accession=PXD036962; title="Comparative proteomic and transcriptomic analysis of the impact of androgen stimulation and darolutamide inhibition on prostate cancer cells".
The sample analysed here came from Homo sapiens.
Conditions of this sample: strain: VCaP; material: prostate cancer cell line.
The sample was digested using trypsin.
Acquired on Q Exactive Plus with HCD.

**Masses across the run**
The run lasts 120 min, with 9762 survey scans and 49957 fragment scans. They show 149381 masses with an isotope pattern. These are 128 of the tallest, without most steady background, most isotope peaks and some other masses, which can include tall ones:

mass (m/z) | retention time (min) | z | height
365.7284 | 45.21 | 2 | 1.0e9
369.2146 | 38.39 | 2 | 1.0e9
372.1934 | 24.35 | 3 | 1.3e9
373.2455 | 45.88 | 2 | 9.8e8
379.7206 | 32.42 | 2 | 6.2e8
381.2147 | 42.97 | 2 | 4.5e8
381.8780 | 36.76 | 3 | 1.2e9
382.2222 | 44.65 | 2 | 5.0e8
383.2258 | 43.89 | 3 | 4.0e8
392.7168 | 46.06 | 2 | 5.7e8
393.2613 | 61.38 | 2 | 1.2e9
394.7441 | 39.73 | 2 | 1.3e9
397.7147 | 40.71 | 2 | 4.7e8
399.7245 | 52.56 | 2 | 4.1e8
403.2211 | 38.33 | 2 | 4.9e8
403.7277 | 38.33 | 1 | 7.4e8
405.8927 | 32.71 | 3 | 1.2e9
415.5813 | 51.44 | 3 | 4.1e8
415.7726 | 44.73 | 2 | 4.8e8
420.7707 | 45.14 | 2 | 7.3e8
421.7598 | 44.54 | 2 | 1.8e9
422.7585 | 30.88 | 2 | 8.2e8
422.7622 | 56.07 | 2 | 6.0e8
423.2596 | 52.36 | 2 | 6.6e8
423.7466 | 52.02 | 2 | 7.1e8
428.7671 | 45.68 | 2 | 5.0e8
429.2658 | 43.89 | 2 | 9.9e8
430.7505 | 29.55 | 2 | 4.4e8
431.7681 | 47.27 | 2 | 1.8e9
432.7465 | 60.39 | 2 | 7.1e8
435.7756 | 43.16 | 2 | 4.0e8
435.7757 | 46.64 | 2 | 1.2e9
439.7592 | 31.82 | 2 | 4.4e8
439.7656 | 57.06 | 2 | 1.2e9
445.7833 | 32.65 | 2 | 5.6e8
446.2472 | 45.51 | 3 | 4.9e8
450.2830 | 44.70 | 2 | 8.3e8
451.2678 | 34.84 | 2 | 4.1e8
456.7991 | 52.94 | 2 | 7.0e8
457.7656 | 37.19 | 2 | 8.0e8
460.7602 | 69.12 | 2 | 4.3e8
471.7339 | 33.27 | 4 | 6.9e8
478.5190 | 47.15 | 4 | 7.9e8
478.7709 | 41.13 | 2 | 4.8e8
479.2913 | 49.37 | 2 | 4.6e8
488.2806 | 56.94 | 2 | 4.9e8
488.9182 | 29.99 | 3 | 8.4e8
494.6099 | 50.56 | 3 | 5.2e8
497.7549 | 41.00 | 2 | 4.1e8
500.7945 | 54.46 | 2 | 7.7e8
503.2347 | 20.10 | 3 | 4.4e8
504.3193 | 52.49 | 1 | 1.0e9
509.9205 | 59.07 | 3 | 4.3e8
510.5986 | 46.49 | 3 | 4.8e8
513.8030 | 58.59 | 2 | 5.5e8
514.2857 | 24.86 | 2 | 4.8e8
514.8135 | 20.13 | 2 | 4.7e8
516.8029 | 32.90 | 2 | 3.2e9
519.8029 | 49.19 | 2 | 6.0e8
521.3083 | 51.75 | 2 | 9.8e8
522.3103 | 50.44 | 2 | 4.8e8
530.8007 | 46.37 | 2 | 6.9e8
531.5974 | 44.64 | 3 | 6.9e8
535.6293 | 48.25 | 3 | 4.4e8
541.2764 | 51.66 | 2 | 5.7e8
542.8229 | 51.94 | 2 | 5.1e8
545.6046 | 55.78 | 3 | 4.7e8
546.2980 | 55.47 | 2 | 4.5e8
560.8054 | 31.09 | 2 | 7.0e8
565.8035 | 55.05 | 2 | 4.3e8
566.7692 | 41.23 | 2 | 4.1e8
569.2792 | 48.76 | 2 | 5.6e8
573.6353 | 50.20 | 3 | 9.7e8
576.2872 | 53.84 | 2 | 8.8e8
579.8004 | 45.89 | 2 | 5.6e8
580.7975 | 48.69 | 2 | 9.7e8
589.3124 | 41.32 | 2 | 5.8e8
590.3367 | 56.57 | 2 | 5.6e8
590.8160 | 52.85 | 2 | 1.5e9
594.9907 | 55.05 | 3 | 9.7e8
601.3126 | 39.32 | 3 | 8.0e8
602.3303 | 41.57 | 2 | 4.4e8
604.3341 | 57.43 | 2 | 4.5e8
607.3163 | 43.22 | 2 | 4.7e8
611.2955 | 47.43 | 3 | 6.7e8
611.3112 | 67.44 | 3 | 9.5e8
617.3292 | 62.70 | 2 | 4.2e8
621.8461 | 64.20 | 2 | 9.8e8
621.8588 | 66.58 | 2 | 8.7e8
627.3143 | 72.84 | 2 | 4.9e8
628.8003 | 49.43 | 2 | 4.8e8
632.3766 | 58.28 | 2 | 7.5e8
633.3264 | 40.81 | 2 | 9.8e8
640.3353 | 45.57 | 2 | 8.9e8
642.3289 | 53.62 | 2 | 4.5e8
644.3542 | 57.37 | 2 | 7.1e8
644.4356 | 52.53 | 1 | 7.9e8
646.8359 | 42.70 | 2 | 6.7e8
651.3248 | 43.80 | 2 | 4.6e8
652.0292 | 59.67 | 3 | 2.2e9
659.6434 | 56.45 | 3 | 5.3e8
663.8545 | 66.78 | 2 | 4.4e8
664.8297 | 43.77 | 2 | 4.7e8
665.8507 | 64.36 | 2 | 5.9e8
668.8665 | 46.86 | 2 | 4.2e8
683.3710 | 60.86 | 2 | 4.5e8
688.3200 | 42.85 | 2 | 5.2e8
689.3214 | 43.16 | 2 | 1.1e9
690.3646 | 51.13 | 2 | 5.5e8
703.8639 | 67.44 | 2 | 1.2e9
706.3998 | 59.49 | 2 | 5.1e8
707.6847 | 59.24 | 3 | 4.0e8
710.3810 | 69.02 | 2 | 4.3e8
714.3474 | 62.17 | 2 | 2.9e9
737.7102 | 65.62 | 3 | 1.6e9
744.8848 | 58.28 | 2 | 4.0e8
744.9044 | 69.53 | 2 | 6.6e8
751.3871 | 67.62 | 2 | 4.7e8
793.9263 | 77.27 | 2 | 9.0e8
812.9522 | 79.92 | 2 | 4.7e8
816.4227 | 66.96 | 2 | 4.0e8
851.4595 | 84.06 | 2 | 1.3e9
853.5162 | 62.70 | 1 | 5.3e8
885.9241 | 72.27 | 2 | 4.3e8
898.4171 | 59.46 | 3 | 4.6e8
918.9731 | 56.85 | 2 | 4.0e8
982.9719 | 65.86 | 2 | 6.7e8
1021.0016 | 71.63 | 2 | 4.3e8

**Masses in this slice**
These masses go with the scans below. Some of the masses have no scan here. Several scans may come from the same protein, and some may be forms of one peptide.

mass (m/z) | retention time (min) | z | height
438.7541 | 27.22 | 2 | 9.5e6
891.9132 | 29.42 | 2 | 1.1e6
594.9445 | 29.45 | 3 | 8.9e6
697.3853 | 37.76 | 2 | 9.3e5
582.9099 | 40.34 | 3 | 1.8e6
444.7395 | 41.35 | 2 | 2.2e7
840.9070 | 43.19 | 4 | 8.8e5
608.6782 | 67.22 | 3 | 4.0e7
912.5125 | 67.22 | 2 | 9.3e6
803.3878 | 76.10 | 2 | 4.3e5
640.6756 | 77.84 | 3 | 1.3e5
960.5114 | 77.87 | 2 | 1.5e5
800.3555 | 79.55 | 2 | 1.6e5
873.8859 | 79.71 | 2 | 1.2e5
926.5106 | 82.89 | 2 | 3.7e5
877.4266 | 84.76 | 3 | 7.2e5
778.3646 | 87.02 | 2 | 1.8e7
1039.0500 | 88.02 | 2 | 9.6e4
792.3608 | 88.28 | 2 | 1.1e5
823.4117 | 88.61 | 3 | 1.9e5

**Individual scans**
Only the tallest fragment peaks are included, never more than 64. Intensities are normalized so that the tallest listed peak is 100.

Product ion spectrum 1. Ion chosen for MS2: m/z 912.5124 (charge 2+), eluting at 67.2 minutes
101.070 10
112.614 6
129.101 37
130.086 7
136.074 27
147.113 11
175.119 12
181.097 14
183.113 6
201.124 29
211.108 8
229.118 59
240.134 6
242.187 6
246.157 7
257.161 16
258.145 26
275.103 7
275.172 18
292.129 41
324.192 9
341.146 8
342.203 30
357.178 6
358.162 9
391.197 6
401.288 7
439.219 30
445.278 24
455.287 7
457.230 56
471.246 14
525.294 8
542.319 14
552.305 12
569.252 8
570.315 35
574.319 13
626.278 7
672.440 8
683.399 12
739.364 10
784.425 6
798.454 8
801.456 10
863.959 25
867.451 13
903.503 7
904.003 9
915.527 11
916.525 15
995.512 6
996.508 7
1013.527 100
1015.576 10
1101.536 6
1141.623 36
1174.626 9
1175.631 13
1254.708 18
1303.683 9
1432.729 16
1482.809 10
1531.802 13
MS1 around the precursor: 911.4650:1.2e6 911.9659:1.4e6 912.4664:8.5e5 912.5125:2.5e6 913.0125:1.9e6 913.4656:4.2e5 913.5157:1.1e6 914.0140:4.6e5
Best hit: EVIDLLKPDQVEGIQK
Confidence: 99%
Source protein: Kinectin (KTN1, Q86UP2)
Peak labels: y1 147.113 | y2 275.172 | y4 445.278 | y5 574.319 | y9 1013.527 | y10 1141.623 | y11 1254.708 | y13 1482.809 | y14^2 798.454 | b2 229.118 | b3 342.203 | b4 457.230 | b5 570.315 | b6 683.399 | y1-H2O 129.101 | y1-NH3 130.086 | y2-H2O 257.161 | y2-NH3 258.145 | y7-NH3 784.425 | y9-H2O 995.512 | y9-NH3 996.508 | b2-H2O 211.108 | b3-H2O 324.192 | b4-H2O 439.219 | b5-H2O 552.305 | a2 201.124 | a5 542.319 | precursor-H2O^2 903.503 | precursor-NH3^2 904.003 | internal LK 242.187 | internal PDQ 341.146 | internal QVE 357.178 | internal IDLL 455.287 | internal PDQVEG 626.278 | imm Q 101.070
Likely also present: YQVEQC(+57.02)VNEASIIIR, 2+, precursor 911.47. Ions: y1 175.119 | b2 292.129 | b3 391.197 | y3 401.288 | y6 672.440 | y8 915.527 | y10 1174.626

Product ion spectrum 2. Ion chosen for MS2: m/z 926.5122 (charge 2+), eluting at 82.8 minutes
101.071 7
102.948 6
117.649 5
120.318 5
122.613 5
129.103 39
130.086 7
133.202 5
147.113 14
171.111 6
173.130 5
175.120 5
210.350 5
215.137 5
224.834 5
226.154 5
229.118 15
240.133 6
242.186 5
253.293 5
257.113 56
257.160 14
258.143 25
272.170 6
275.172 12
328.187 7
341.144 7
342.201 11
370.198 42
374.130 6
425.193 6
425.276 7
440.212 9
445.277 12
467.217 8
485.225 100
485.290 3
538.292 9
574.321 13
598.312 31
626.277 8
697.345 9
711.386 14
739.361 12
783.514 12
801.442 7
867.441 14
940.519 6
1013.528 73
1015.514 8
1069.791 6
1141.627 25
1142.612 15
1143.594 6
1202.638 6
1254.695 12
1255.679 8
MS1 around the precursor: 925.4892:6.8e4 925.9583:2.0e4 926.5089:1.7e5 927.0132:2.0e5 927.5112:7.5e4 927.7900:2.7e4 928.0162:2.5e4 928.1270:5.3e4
Compared with scan 1, this peptide measures about 28.00 Da heavier. Shared peaks include that scan's y1, y2, y4, y5, y9, y10 and y11. Shifted by that mass: scan 1's b2 to 257.113, b3 to 370.198, b4 to 485.225, b5 to 598.312, b6 to 711.386.
Best hit: (+27.99)-EVIDLLKPDQVEGIQK
Confidence: 90%
Source protein: Kinectin (KTN1, Q86UP2)
Peak labels: y1 147.113 | y2 275.172 | y4 445.277 | y5 574.321 | y7 801.442 | y9 1013.528 | y10 1141.627 | y11 1254.695 | b2 257.113 | b3 370.198 | b4 485.225 | b5 598.312 | b6 711.386 | y1-H2O 129.103 | y1-NH3 130.086 | y2-H2O 257.160 | y2-NH3 258.143 | b4-H2O 467.217 | a2 229.118 | a3 342.201 | internal GI 171.111 | internal KP 226.154 | internal LK 242.186 | internal VID 328.187 | internal PDQ 341.144 | internal PDQV 440.212 | internal PDQVEG 626.277 | imm Q 101.071

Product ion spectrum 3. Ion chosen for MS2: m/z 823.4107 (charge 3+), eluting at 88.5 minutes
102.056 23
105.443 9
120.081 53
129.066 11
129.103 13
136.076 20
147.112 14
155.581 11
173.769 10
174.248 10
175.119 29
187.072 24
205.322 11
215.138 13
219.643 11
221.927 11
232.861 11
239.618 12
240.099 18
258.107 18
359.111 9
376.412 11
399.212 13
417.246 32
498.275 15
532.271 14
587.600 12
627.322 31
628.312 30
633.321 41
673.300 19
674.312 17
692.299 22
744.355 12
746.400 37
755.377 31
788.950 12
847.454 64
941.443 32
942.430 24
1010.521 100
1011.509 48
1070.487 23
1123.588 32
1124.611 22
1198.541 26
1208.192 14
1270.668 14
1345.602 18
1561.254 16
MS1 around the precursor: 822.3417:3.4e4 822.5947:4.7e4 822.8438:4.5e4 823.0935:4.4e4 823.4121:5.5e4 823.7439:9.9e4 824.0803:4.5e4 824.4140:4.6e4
Best hit: RNQVEQGEEQFLYTLTDLER
Confidence: 99%
Source protein: Glucocorticoid modulatory element-binding protein 1 (GMEB1, Q9Y692)
Peak labels: y1 175.119 | y3 417.246 | y4 532.271 | y5 633.321 | y6 746.400 | y7 847.454 | y8 1010.521 | y9 1123.588 | y10 1270.668 | b3 399.212 | b4 498.275 | b5 627.322 | b6 755.377 | b8 941.443 | b9 1070.487 | b10 1198.541 | b11 1345.602 | b11^2 673.300 | internal GE 187.072 | internal TL 215.138 | internal EQ-H2O 240.099 | internal EQ 258.107 | imm E 102.056 | imm F 120.081 | imm Y 136.076

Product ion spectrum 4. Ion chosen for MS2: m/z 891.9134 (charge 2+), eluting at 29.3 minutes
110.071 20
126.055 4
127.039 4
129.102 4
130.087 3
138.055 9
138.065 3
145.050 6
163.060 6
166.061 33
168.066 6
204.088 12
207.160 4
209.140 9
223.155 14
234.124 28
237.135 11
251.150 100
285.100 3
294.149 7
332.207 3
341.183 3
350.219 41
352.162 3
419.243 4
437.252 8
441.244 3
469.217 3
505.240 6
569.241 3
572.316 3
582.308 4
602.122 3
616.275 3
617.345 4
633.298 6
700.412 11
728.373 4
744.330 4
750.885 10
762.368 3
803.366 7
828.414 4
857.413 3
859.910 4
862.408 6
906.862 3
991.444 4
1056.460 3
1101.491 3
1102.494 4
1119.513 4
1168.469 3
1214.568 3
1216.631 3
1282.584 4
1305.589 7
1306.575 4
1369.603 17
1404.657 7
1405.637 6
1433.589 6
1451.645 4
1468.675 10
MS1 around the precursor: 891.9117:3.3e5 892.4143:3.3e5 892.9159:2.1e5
Best hit: IHVSYQETQQM(+15.99)QM(+15.99)K
Confidence: 99%
Source protein: Kinectin (KTN1, Q86UP2)
Peak labels: y2 294.149 | y4 569.241 | y11 1433.589 | b2 251.150 | b3 350.219 | b4 437.252 | b6 728.373 | b7 857.413 | b10 1214.568 | y1-H2O 129.102 | y1-NH3 130.087 | y5-CH4SO 633.298 | y7-CH4SO 862.408 | y9-CH4SO 1119.513 | y11-CH4SO 1369.603 | y12-CH4SO 1468.675 | b3-H2O 332.207 | b4-H2O 419.243 | b5-H2O 582.308 | a2 223.155 | precursor-CH4SO^2 859.910 | internal HV-CO 209.140 | internal HV 237.135 | imm H 110.071

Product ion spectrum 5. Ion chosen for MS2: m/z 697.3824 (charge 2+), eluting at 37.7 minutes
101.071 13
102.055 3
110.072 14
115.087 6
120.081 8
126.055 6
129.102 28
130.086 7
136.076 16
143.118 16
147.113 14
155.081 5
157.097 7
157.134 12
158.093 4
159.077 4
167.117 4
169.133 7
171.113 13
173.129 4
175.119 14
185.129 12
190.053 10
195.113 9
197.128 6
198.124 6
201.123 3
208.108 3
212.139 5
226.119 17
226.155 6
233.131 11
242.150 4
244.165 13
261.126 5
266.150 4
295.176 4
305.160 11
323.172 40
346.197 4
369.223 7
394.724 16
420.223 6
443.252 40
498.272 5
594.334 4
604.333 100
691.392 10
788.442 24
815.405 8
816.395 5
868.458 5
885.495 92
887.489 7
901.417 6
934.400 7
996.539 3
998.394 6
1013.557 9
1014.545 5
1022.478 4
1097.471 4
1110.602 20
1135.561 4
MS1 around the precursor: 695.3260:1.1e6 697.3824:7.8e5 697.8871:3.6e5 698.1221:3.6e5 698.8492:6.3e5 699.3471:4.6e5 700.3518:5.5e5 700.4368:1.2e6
Best hit: VSPPQPPPPQPPR
Confidence: 99%
Source protein: Isoform 5 of Splicing factor 1 (SF1, Q15637-5)
Peak labels: y1 175.119 | y3 369.223 | y5 594.334 | y6 691.392 | y6^2 346.197 | y7 788.442 | y7^2 394.724 | y8 885.495 | y8^2 443.252 | y9 1013.557 | y10 1110.602 | y11^2 604.333 | y1-NH3 158.093 | y8-NH3 868.458 | y9-NH3 996.539 | b3-H2O 266.150 | internal PP-CO 167.117 | internal PP 195.113 | internal PQ-CO 198.124 | internal PQ 226.119 | internal PPQ 323.172 | internal PPQP 420.223 | imm Q 101.071

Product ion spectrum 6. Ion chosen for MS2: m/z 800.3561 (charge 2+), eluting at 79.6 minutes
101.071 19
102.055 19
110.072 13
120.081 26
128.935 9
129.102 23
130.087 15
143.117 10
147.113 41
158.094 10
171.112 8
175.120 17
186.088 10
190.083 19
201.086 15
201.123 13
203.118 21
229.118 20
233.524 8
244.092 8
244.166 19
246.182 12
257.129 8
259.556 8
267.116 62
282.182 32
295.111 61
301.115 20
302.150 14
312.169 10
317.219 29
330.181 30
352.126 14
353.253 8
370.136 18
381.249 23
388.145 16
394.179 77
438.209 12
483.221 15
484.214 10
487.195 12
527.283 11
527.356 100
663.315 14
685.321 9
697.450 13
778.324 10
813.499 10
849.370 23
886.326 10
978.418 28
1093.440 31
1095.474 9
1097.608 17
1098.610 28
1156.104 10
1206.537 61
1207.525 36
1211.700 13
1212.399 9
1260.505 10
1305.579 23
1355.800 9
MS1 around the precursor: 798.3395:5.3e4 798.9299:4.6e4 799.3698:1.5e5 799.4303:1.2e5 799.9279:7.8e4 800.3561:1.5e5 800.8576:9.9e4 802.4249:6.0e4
Best hit: M(+15.99)FVLDEADEMLS(+27.99)R
Confidence: 80%
Source protein: Eukaryotic initiation factor 4A-I (EIF4A1, P60842) (or a close relative), if the peptide is right
Peak labels: y1 175.120 | y5 663.315 | y7 849.370 | y8 978.418 | y9 1093.440 | y10 1206.537 | y11 1305.579 | b2 295.111 | b3 394.179 | y1-NH3 158.094 | b3-CH4SO 330.181 | a2 267.116 | imm E 102.055 | imm F 120.081

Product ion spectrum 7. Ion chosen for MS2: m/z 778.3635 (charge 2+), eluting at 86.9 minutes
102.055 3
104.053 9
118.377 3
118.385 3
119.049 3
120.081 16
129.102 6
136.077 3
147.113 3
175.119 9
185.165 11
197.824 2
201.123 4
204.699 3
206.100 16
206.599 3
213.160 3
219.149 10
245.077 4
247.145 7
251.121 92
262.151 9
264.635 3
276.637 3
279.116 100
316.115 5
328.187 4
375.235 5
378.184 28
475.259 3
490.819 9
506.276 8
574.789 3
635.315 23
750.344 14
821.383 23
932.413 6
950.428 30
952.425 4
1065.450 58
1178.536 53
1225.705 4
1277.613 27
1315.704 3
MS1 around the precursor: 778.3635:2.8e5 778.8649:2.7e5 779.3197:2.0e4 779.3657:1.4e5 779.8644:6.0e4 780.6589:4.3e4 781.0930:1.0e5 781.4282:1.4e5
Best hit: MFVLDEADEMLSR
Confidence: 99%
Source protein: Eukaryotic initiation factor 4A-I (EIF4A1, P60842) (or a close relative)
Peak labels: y1 175.119 | y2 262.151 | y3 375.235 | y4 506.276 | y5 635.315 | y6 750.344 | y7 821.383 | y8 950.428 | y9 1065.450 | y10 1178.536 | y11 1277.613 | b2 279.116 | b3 378.184 | y8-H2O 932.413 | a2 251.121 | internal VL-CO 185.165 | internal LS 201.123 | internal VL 213.160 | internal FV-CO 219.149 | internal DE 245.077 | internal FV 247.145 | internal DEA 316.115 | internal VLD 328.187 | imm E 102.055 | imm M 104.053 | imm F 120.081

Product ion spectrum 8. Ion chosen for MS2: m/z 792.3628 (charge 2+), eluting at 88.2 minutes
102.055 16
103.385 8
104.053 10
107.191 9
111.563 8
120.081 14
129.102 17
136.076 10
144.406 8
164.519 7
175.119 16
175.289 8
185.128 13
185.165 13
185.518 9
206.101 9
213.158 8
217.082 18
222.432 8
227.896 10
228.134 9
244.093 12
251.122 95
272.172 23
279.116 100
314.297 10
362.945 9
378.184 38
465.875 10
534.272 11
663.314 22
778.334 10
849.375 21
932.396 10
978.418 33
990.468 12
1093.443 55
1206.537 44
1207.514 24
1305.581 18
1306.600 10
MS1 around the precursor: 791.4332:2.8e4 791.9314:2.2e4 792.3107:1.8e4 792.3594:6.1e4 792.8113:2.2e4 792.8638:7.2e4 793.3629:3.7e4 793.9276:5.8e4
Against scan 7, the neutral mass is about 28.00 Da heavier. The peaks in common include scan 7's b2, b3 and y1. Moved by the same mass: that scan's y4 to 534.272, y5 to 663.314, y6 to 778.334, y7 to 849.375, y8 to 978.418.
Best hit: MFVLDEADEMLS(+27.99)R
Confidence: 85%
Source protein: Eukaryotic initiation factor 4A-I (EIF4A1, P60842) (or a close relative)
Peak labels: y1 175.119 | y4 534.272 | y5 663.314 | y6 778.334 | y7 849.375 | y8 978.418 | y9 1093.443 | y10 1206.537 | y11 1305.581 | b2 279.116 | b3 378.184 | a2 251.122 | internal VL-CO 185.165 | internal VL 213.158 | imm E 102.055 | imm M 104.053 | imm F 120.081

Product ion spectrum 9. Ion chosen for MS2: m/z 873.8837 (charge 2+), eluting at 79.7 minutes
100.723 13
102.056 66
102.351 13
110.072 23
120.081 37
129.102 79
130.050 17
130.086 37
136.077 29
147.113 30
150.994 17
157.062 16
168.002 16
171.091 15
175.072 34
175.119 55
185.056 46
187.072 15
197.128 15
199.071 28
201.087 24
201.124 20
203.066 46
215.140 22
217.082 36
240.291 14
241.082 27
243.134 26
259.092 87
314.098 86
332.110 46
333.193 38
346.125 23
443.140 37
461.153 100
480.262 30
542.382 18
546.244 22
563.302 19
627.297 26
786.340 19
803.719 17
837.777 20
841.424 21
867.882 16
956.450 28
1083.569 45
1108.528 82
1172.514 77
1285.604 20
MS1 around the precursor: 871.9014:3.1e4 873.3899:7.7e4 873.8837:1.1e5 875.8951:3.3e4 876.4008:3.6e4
Best hit: DSEEISEDTLM(+15.99)FWK selected as M+1
Confidence: 99%
Source protein: Glucocorticoid modulatory element-binding protein 1 (GMEB1, Q9Y692)
Peak labels: y1 147.113 | y2 333.193 | y3 480.262 | y4 627.297 | y6 841.424 | y7 956.450 | y9 1172.514 | y10 1285.604 | b2 203.066 | b3 332.110 | b4 461.153 | y1-H2O 129.102 | y1-NH3 130.086 | y4-CH4SO 563.302 | y9-CH4SO 1108.528 | b2-H2O 185.056 | b3-H2O 314.098 | b4-H2O 443.140 | a2 175.072 | internal TL-H2O 197.128 | internal SE-H2O 199.071 | internal IS 201.124 | internal TL 215.140 | internal SE 217.082 | internal EE-H2O 241.082 | internal EI 243.134 | internal EE 259.092 | internal SEE 346.125 | imm E 102.056 | imm F 120.081

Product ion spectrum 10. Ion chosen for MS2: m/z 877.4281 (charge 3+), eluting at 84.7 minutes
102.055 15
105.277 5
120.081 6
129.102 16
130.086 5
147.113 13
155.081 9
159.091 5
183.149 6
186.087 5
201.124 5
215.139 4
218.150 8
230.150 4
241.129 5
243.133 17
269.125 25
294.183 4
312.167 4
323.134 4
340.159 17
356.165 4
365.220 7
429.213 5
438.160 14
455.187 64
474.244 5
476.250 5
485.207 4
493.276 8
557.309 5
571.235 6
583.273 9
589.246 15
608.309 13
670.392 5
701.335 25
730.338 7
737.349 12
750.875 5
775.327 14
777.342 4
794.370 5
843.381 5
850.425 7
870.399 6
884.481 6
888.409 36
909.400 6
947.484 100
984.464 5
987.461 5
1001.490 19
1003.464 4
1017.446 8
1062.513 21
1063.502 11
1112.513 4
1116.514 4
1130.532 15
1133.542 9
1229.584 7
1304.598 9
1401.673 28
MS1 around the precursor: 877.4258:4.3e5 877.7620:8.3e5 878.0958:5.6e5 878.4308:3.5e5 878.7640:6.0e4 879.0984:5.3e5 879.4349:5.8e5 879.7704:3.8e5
Best hit: DDTKEWLIEVPGNADPLEDQFAK
Confidence: 99%
Source protein: Ribosome biogenesis regulatory protein homolog (RRS1, Q15050)
Peak labels: y1 147.113 | y2 218.150 | y3 365.220 | y4 493.276 | y5 608.309 | y6 737.349 | y7 850.425 | y8 947.484 | y8^2 474.244 | y9 1062.513 | y10 1133.542 | y12 1304.598 | y13 1401.673 | y13^2 701.335 | y14^2 750.875 | b5 589.246 | b6 775.327 | b7 888.409 | b8 1001.490 | b9 1130.532 | b10 1229.584 | y1-H2O 129.102 | y1-NH3 130.086 | y2-NH3 201.124 | y4-NH3 476.250 | y10-NH3 1116.514 | b5-H2O 571.235 | b7-H2O 870.399 | b8-NH3 984.464 | b9-H2O 1112.513 | b18-NH3^2 1003.464 | internal PG 155.081 | internal NA 186.087 | internal IE-CO 215.139 | internal TK 230.150 | internal IE 243.133 | internal PGN 269.125 | internal PGNA 340.159 | internal EWL 429.213 | internal PGNAD 455.187 | internal KEWL 557.309 | internal PLEDQ 583.273 | internal PLEDQF 730.338 | imm E 102.055 | imm F 120.081 | imm W 159.091

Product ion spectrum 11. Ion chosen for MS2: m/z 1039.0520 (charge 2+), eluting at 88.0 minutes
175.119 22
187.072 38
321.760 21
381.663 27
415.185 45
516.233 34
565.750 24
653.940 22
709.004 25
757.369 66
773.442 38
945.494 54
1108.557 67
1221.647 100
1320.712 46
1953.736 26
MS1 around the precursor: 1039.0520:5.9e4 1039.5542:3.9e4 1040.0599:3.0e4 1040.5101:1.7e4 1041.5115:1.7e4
Best hit: (+27.99)-SLGETQLVLYGDVEELKR
Confidence: 35%
Source protein: Cytoskeleton-associated protein 4 (CKAP4, Q07065), if the peptide is right
Peak labels: y1 175.119 | y6 773.442 | y8 945.494 | y9 1108.557 | y10 1221.647 | y11 1320.712 | b4 415.185 | b5 516.233 | b7 757.369 | internal GE 187.072

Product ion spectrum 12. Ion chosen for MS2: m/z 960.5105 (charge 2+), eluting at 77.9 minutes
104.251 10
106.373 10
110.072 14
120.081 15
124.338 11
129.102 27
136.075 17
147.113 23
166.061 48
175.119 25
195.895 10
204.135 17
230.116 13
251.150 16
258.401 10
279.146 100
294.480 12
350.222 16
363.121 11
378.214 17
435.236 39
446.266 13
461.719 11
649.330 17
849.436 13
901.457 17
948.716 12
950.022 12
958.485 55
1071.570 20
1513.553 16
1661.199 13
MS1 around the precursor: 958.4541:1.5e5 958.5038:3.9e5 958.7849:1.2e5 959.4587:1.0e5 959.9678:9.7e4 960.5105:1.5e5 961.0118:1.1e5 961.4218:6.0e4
Best hit: (+27.99)-HLVGVDSLIGPETQIGEK
Confidence: 90%
Source protein: Translation initiation factor eIF2B subunit gamma (EIF2B3, Q9NR50)
Peak labels: y1 147.113 | y4 446.266 | y8 901.457 | y9 958.485 | y10 1071.570 | b1 166.061 | b2 279.146 | b3 378.214 | b4 435.236 | b6 649.330 | y1-H2O 129.102 | a2 251.150 | a3 350.222 | imm H 110.072

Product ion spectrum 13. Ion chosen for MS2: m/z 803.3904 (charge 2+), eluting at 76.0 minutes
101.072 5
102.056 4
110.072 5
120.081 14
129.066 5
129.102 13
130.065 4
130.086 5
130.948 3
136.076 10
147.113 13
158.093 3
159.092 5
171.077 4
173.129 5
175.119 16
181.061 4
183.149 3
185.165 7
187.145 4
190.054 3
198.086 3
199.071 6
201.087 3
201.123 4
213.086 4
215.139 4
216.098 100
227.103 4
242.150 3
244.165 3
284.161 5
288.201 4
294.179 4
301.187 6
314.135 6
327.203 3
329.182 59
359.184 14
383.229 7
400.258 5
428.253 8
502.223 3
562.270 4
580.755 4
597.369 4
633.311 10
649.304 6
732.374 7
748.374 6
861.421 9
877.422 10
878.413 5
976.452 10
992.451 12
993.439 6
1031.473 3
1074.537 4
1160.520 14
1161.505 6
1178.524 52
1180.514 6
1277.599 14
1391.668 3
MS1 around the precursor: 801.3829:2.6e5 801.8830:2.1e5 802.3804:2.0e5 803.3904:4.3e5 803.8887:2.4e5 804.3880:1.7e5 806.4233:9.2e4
Best hit: TNLVWDEVSGQW(+15.99)R
Confidence: 65%
Also possible: TNLVW(+15.99)DEVSGQWR, 5%
Source protein: Ribosome biogenesis regulatory protein homolog (RRS1, Q15050), if the peptide is right
Peak labels, assuming the first: y1 175.119 | y4 562.270 | y5 649.304 | y6 748.374 | y7 877.422 | y8 992.451 | y9 1178.524 | y10 1277.599 | b2 216.098 | b3 329.182 | b4 428.253 | y1-NH3 158.093 | y2-H2O 359.184 | y9-H2O 1160.520 | y9-NH3 1161.505 | y9-H2O^2 580.755 | b2-H2O 198.086 | b2-NH3 199.071 | a3 301.187 | a4 400.258 | internal NLV 327.203 | imm Q 101.072 | imm E 102.056 | imm W 159.092

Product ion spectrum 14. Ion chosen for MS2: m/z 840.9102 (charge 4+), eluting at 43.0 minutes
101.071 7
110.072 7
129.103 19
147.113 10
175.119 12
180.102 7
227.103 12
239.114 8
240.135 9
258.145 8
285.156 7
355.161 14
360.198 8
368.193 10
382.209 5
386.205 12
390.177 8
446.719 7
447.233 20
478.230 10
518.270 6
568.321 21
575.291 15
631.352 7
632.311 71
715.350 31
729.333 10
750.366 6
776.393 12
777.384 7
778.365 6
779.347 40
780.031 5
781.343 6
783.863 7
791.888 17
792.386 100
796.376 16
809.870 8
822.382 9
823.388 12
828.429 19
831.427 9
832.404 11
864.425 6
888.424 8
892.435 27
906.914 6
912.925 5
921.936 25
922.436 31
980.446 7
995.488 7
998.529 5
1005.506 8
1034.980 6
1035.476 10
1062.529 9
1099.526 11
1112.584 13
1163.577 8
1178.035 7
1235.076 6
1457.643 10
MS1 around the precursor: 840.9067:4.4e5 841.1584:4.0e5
Best hit: EKGAPPPGEPGLSHSGSEQPEQTGLLM(+15.99)GGASGGAR selected as M+1
Confidence: 90%
Source protein: Basal cell adhesion molecule (BCAM, P50895)
Peak labels: y1 175.119 | y4 360.198 | y5 447.233 | y6 518.270 | y7 575.291 | y8 632.311 | y9 779.347 | y9^2 390.177 | y10 892.435 | y10^2 446.719 | y11 1005.506 | y12 1062.529 | y13 1163.577 | b2 258.145 | b4 386.205 | b19^2 921.936 | b21^2 1034.980 | b24^2 1178.035 | y9-CH4SO 715.350 | y10-CH4SO 828.429 | y16-H2O^2 750.366 | y19-H2O^2 922.436 | b2-H2O 240.135 | b4-H2O 368.193 | b12-H2O 1112.584 | b19-H2O^2 912.925 | internal EP 227.103 | internal EQP 355.161 | internal PPPGE 478.230 | imm Q 101.071 | imm H 110.072 | b21^2 iso1 1035.476

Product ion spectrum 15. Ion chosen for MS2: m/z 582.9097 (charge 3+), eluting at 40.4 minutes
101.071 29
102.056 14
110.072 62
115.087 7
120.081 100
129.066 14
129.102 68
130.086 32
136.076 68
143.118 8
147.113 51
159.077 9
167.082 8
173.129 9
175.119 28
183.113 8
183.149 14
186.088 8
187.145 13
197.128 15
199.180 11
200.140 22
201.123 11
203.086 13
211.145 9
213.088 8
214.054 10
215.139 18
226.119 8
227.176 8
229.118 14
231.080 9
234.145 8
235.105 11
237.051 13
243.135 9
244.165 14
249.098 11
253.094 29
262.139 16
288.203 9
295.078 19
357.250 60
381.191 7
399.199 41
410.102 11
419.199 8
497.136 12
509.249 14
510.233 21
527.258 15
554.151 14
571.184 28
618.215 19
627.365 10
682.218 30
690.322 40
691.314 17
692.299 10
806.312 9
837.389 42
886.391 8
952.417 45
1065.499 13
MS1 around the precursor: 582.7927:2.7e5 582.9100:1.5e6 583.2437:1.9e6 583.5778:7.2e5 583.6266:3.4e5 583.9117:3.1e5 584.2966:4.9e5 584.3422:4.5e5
Best hit: M(+15.99)M(+15.99)DSGQIDFYQHDK
Confidence: 99%
Source protein: Glucocorticoid modulatory element-binding protein 1 (GMEB1, Q9Y692)
Peak labels: y1 147.113 | y2 262.139 | y3 399.199 | y4 527.258 | y5 690.322 | y6 837.389 | y6^2 419.199 | y7 952.417 | y8 1065.499 | b2 295.078 | b3 410.102 | b4 497.136 | b6 682.218 | y1-H2O 129.102 | y1-NH3 130.086 | y3-H2O 381.191 | y4-H2O 509.249 | y4-NH3 510.233 | b2-CH4SO 231.080 | b6-CH4SO 618.215 | internal GQ 186.088 | internal ID-CO 201.123 | internal ID 229.118 | internal HD 253.094 | imm Q 101.071 | imm H 110.072 | imm F 120.081 | imm Y 136.076

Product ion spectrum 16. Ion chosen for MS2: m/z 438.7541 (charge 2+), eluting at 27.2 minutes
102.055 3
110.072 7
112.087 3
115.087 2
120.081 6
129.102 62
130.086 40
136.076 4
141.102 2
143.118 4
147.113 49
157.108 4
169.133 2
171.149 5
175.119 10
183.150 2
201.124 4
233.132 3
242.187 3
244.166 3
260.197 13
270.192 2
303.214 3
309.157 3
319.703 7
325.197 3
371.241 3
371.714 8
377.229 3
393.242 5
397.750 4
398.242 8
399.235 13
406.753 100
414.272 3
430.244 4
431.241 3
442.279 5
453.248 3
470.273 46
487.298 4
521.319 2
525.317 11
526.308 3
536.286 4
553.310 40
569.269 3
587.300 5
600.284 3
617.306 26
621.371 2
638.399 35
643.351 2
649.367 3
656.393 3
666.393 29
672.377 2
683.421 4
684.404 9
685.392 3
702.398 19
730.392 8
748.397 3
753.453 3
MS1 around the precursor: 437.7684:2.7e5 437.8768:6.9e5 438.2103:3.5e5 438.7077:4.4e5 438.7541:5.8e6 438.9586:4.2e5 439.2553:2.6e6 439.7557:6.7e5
Best hit: RLEAM(+15.99)LK
Confidence: 99%
Source protein: Kinectin (KTN1, Q86UP2)
Peak labels: y1 147.113 | y2 260.197 | b2 270.192 | b3 399.235 | b4 470.273 | b5 617.306 | b5^2 309.157 | b6 730.392 | y1-H2O 129.102 | y1-NH3 130.086 | y2-H2O 242.187 | y4-CH4SO 414.272 | b4-NH3 453.248 | b5-CH4SO 553.310 | b5-NH3 600.284 | b6-CH4SO 666.393 | a3 371.241 | a4 442.279 | a6 702.398 | precursor-CH4SO^2 406.753 | precursor-NH3^2 430.244 | imm E 102.055 | imm R-NH3 112.087

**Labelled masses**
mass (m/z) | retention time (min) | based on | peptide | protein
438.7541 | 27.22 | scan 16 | RLEAM(+15.99)LK | KTN1
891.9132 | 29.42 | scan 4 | IHVSYQETQQM(+15.99)QM(+15.99)K | KTN1
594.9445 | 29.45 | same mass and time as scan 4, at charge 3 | IHVSYQETQQM(+15.99)QM(+15.99)K | KTN1
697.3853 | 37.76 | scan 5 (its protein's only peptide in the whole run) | VSPPQPPPPQPPR | SF1 (rests on one peptide)
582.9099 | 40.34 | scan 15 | M(+15.99)M(+15.99)DSGQIDFYQHDK | GMEB1
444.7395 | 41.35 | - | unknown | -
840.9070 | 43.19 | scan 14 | EKGAPPPGEPGLSHSGSEQPEQTGLLM(+15.99)GGASGGAR selected as M+1 | BCAM
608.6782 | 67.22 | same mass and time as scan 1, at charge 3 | EVIDLLKPDQVEGIQK | KTN1
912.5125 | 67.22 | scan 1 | EVIDLLKPDQVEGIQK | KTN1
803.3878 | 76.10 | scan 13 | TNLVWDEVSGQW(+15.99)R (uncertain) | RRS1, if the peptide is right
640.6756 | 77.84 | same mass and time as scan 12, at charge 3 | (+27.99)-HLVGVDSLIGPETQIGEK | EIF2B3
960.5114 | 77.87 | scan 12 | (+27.99)-HLVGVDSLIGPETQIGEK | EIF2B3
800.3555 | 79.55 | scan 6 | M(+15.99)FVLDEADEMLS(+27.99)R (uncertain) | EIF4A1 (or a close relative), if the peptide is right
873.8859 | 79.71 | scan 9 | DSEEISEDTLM(+15.99)FWK selected as M+1 | GMEB1
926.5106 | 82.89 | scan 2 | (+27.99)-EVIDLLKPDQVEGIQK | KTN1
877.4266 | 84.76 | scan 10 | DDTKEWLIEVPGNADPLEDQFAK | RRS1
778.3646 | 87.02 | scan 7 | MFVLDEADEMLSR | EIF4A1 (or a close relative)
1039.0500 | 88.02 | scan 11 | (+27.99)-SLGETQLVLYGDVEELKR (only a guess) | CKAP4, if the peptide is right
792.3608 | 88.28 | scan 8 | MFVLDEADEMLS(+27.99)R | EIF4A1 (or a close relative)
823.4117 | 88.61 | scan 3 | RNQVEQGEEQFLYTLTDLER | GMEB1

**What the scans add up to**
- Scans 1, 2, 4 and 16: 3 peptides of Kinectin (KTN1, Q86UP2). These scans cover residues 250-265, 394-407 and 944-950 of its 1357 residues.
- Scans 3, 9 and 15: 3 peptides of Glucocorticoid modulatory element-binding protein 1 (GMEB1, Q9Y692). These scans cover residues 159-172, 248-261 and 325-344 of its 573 residues.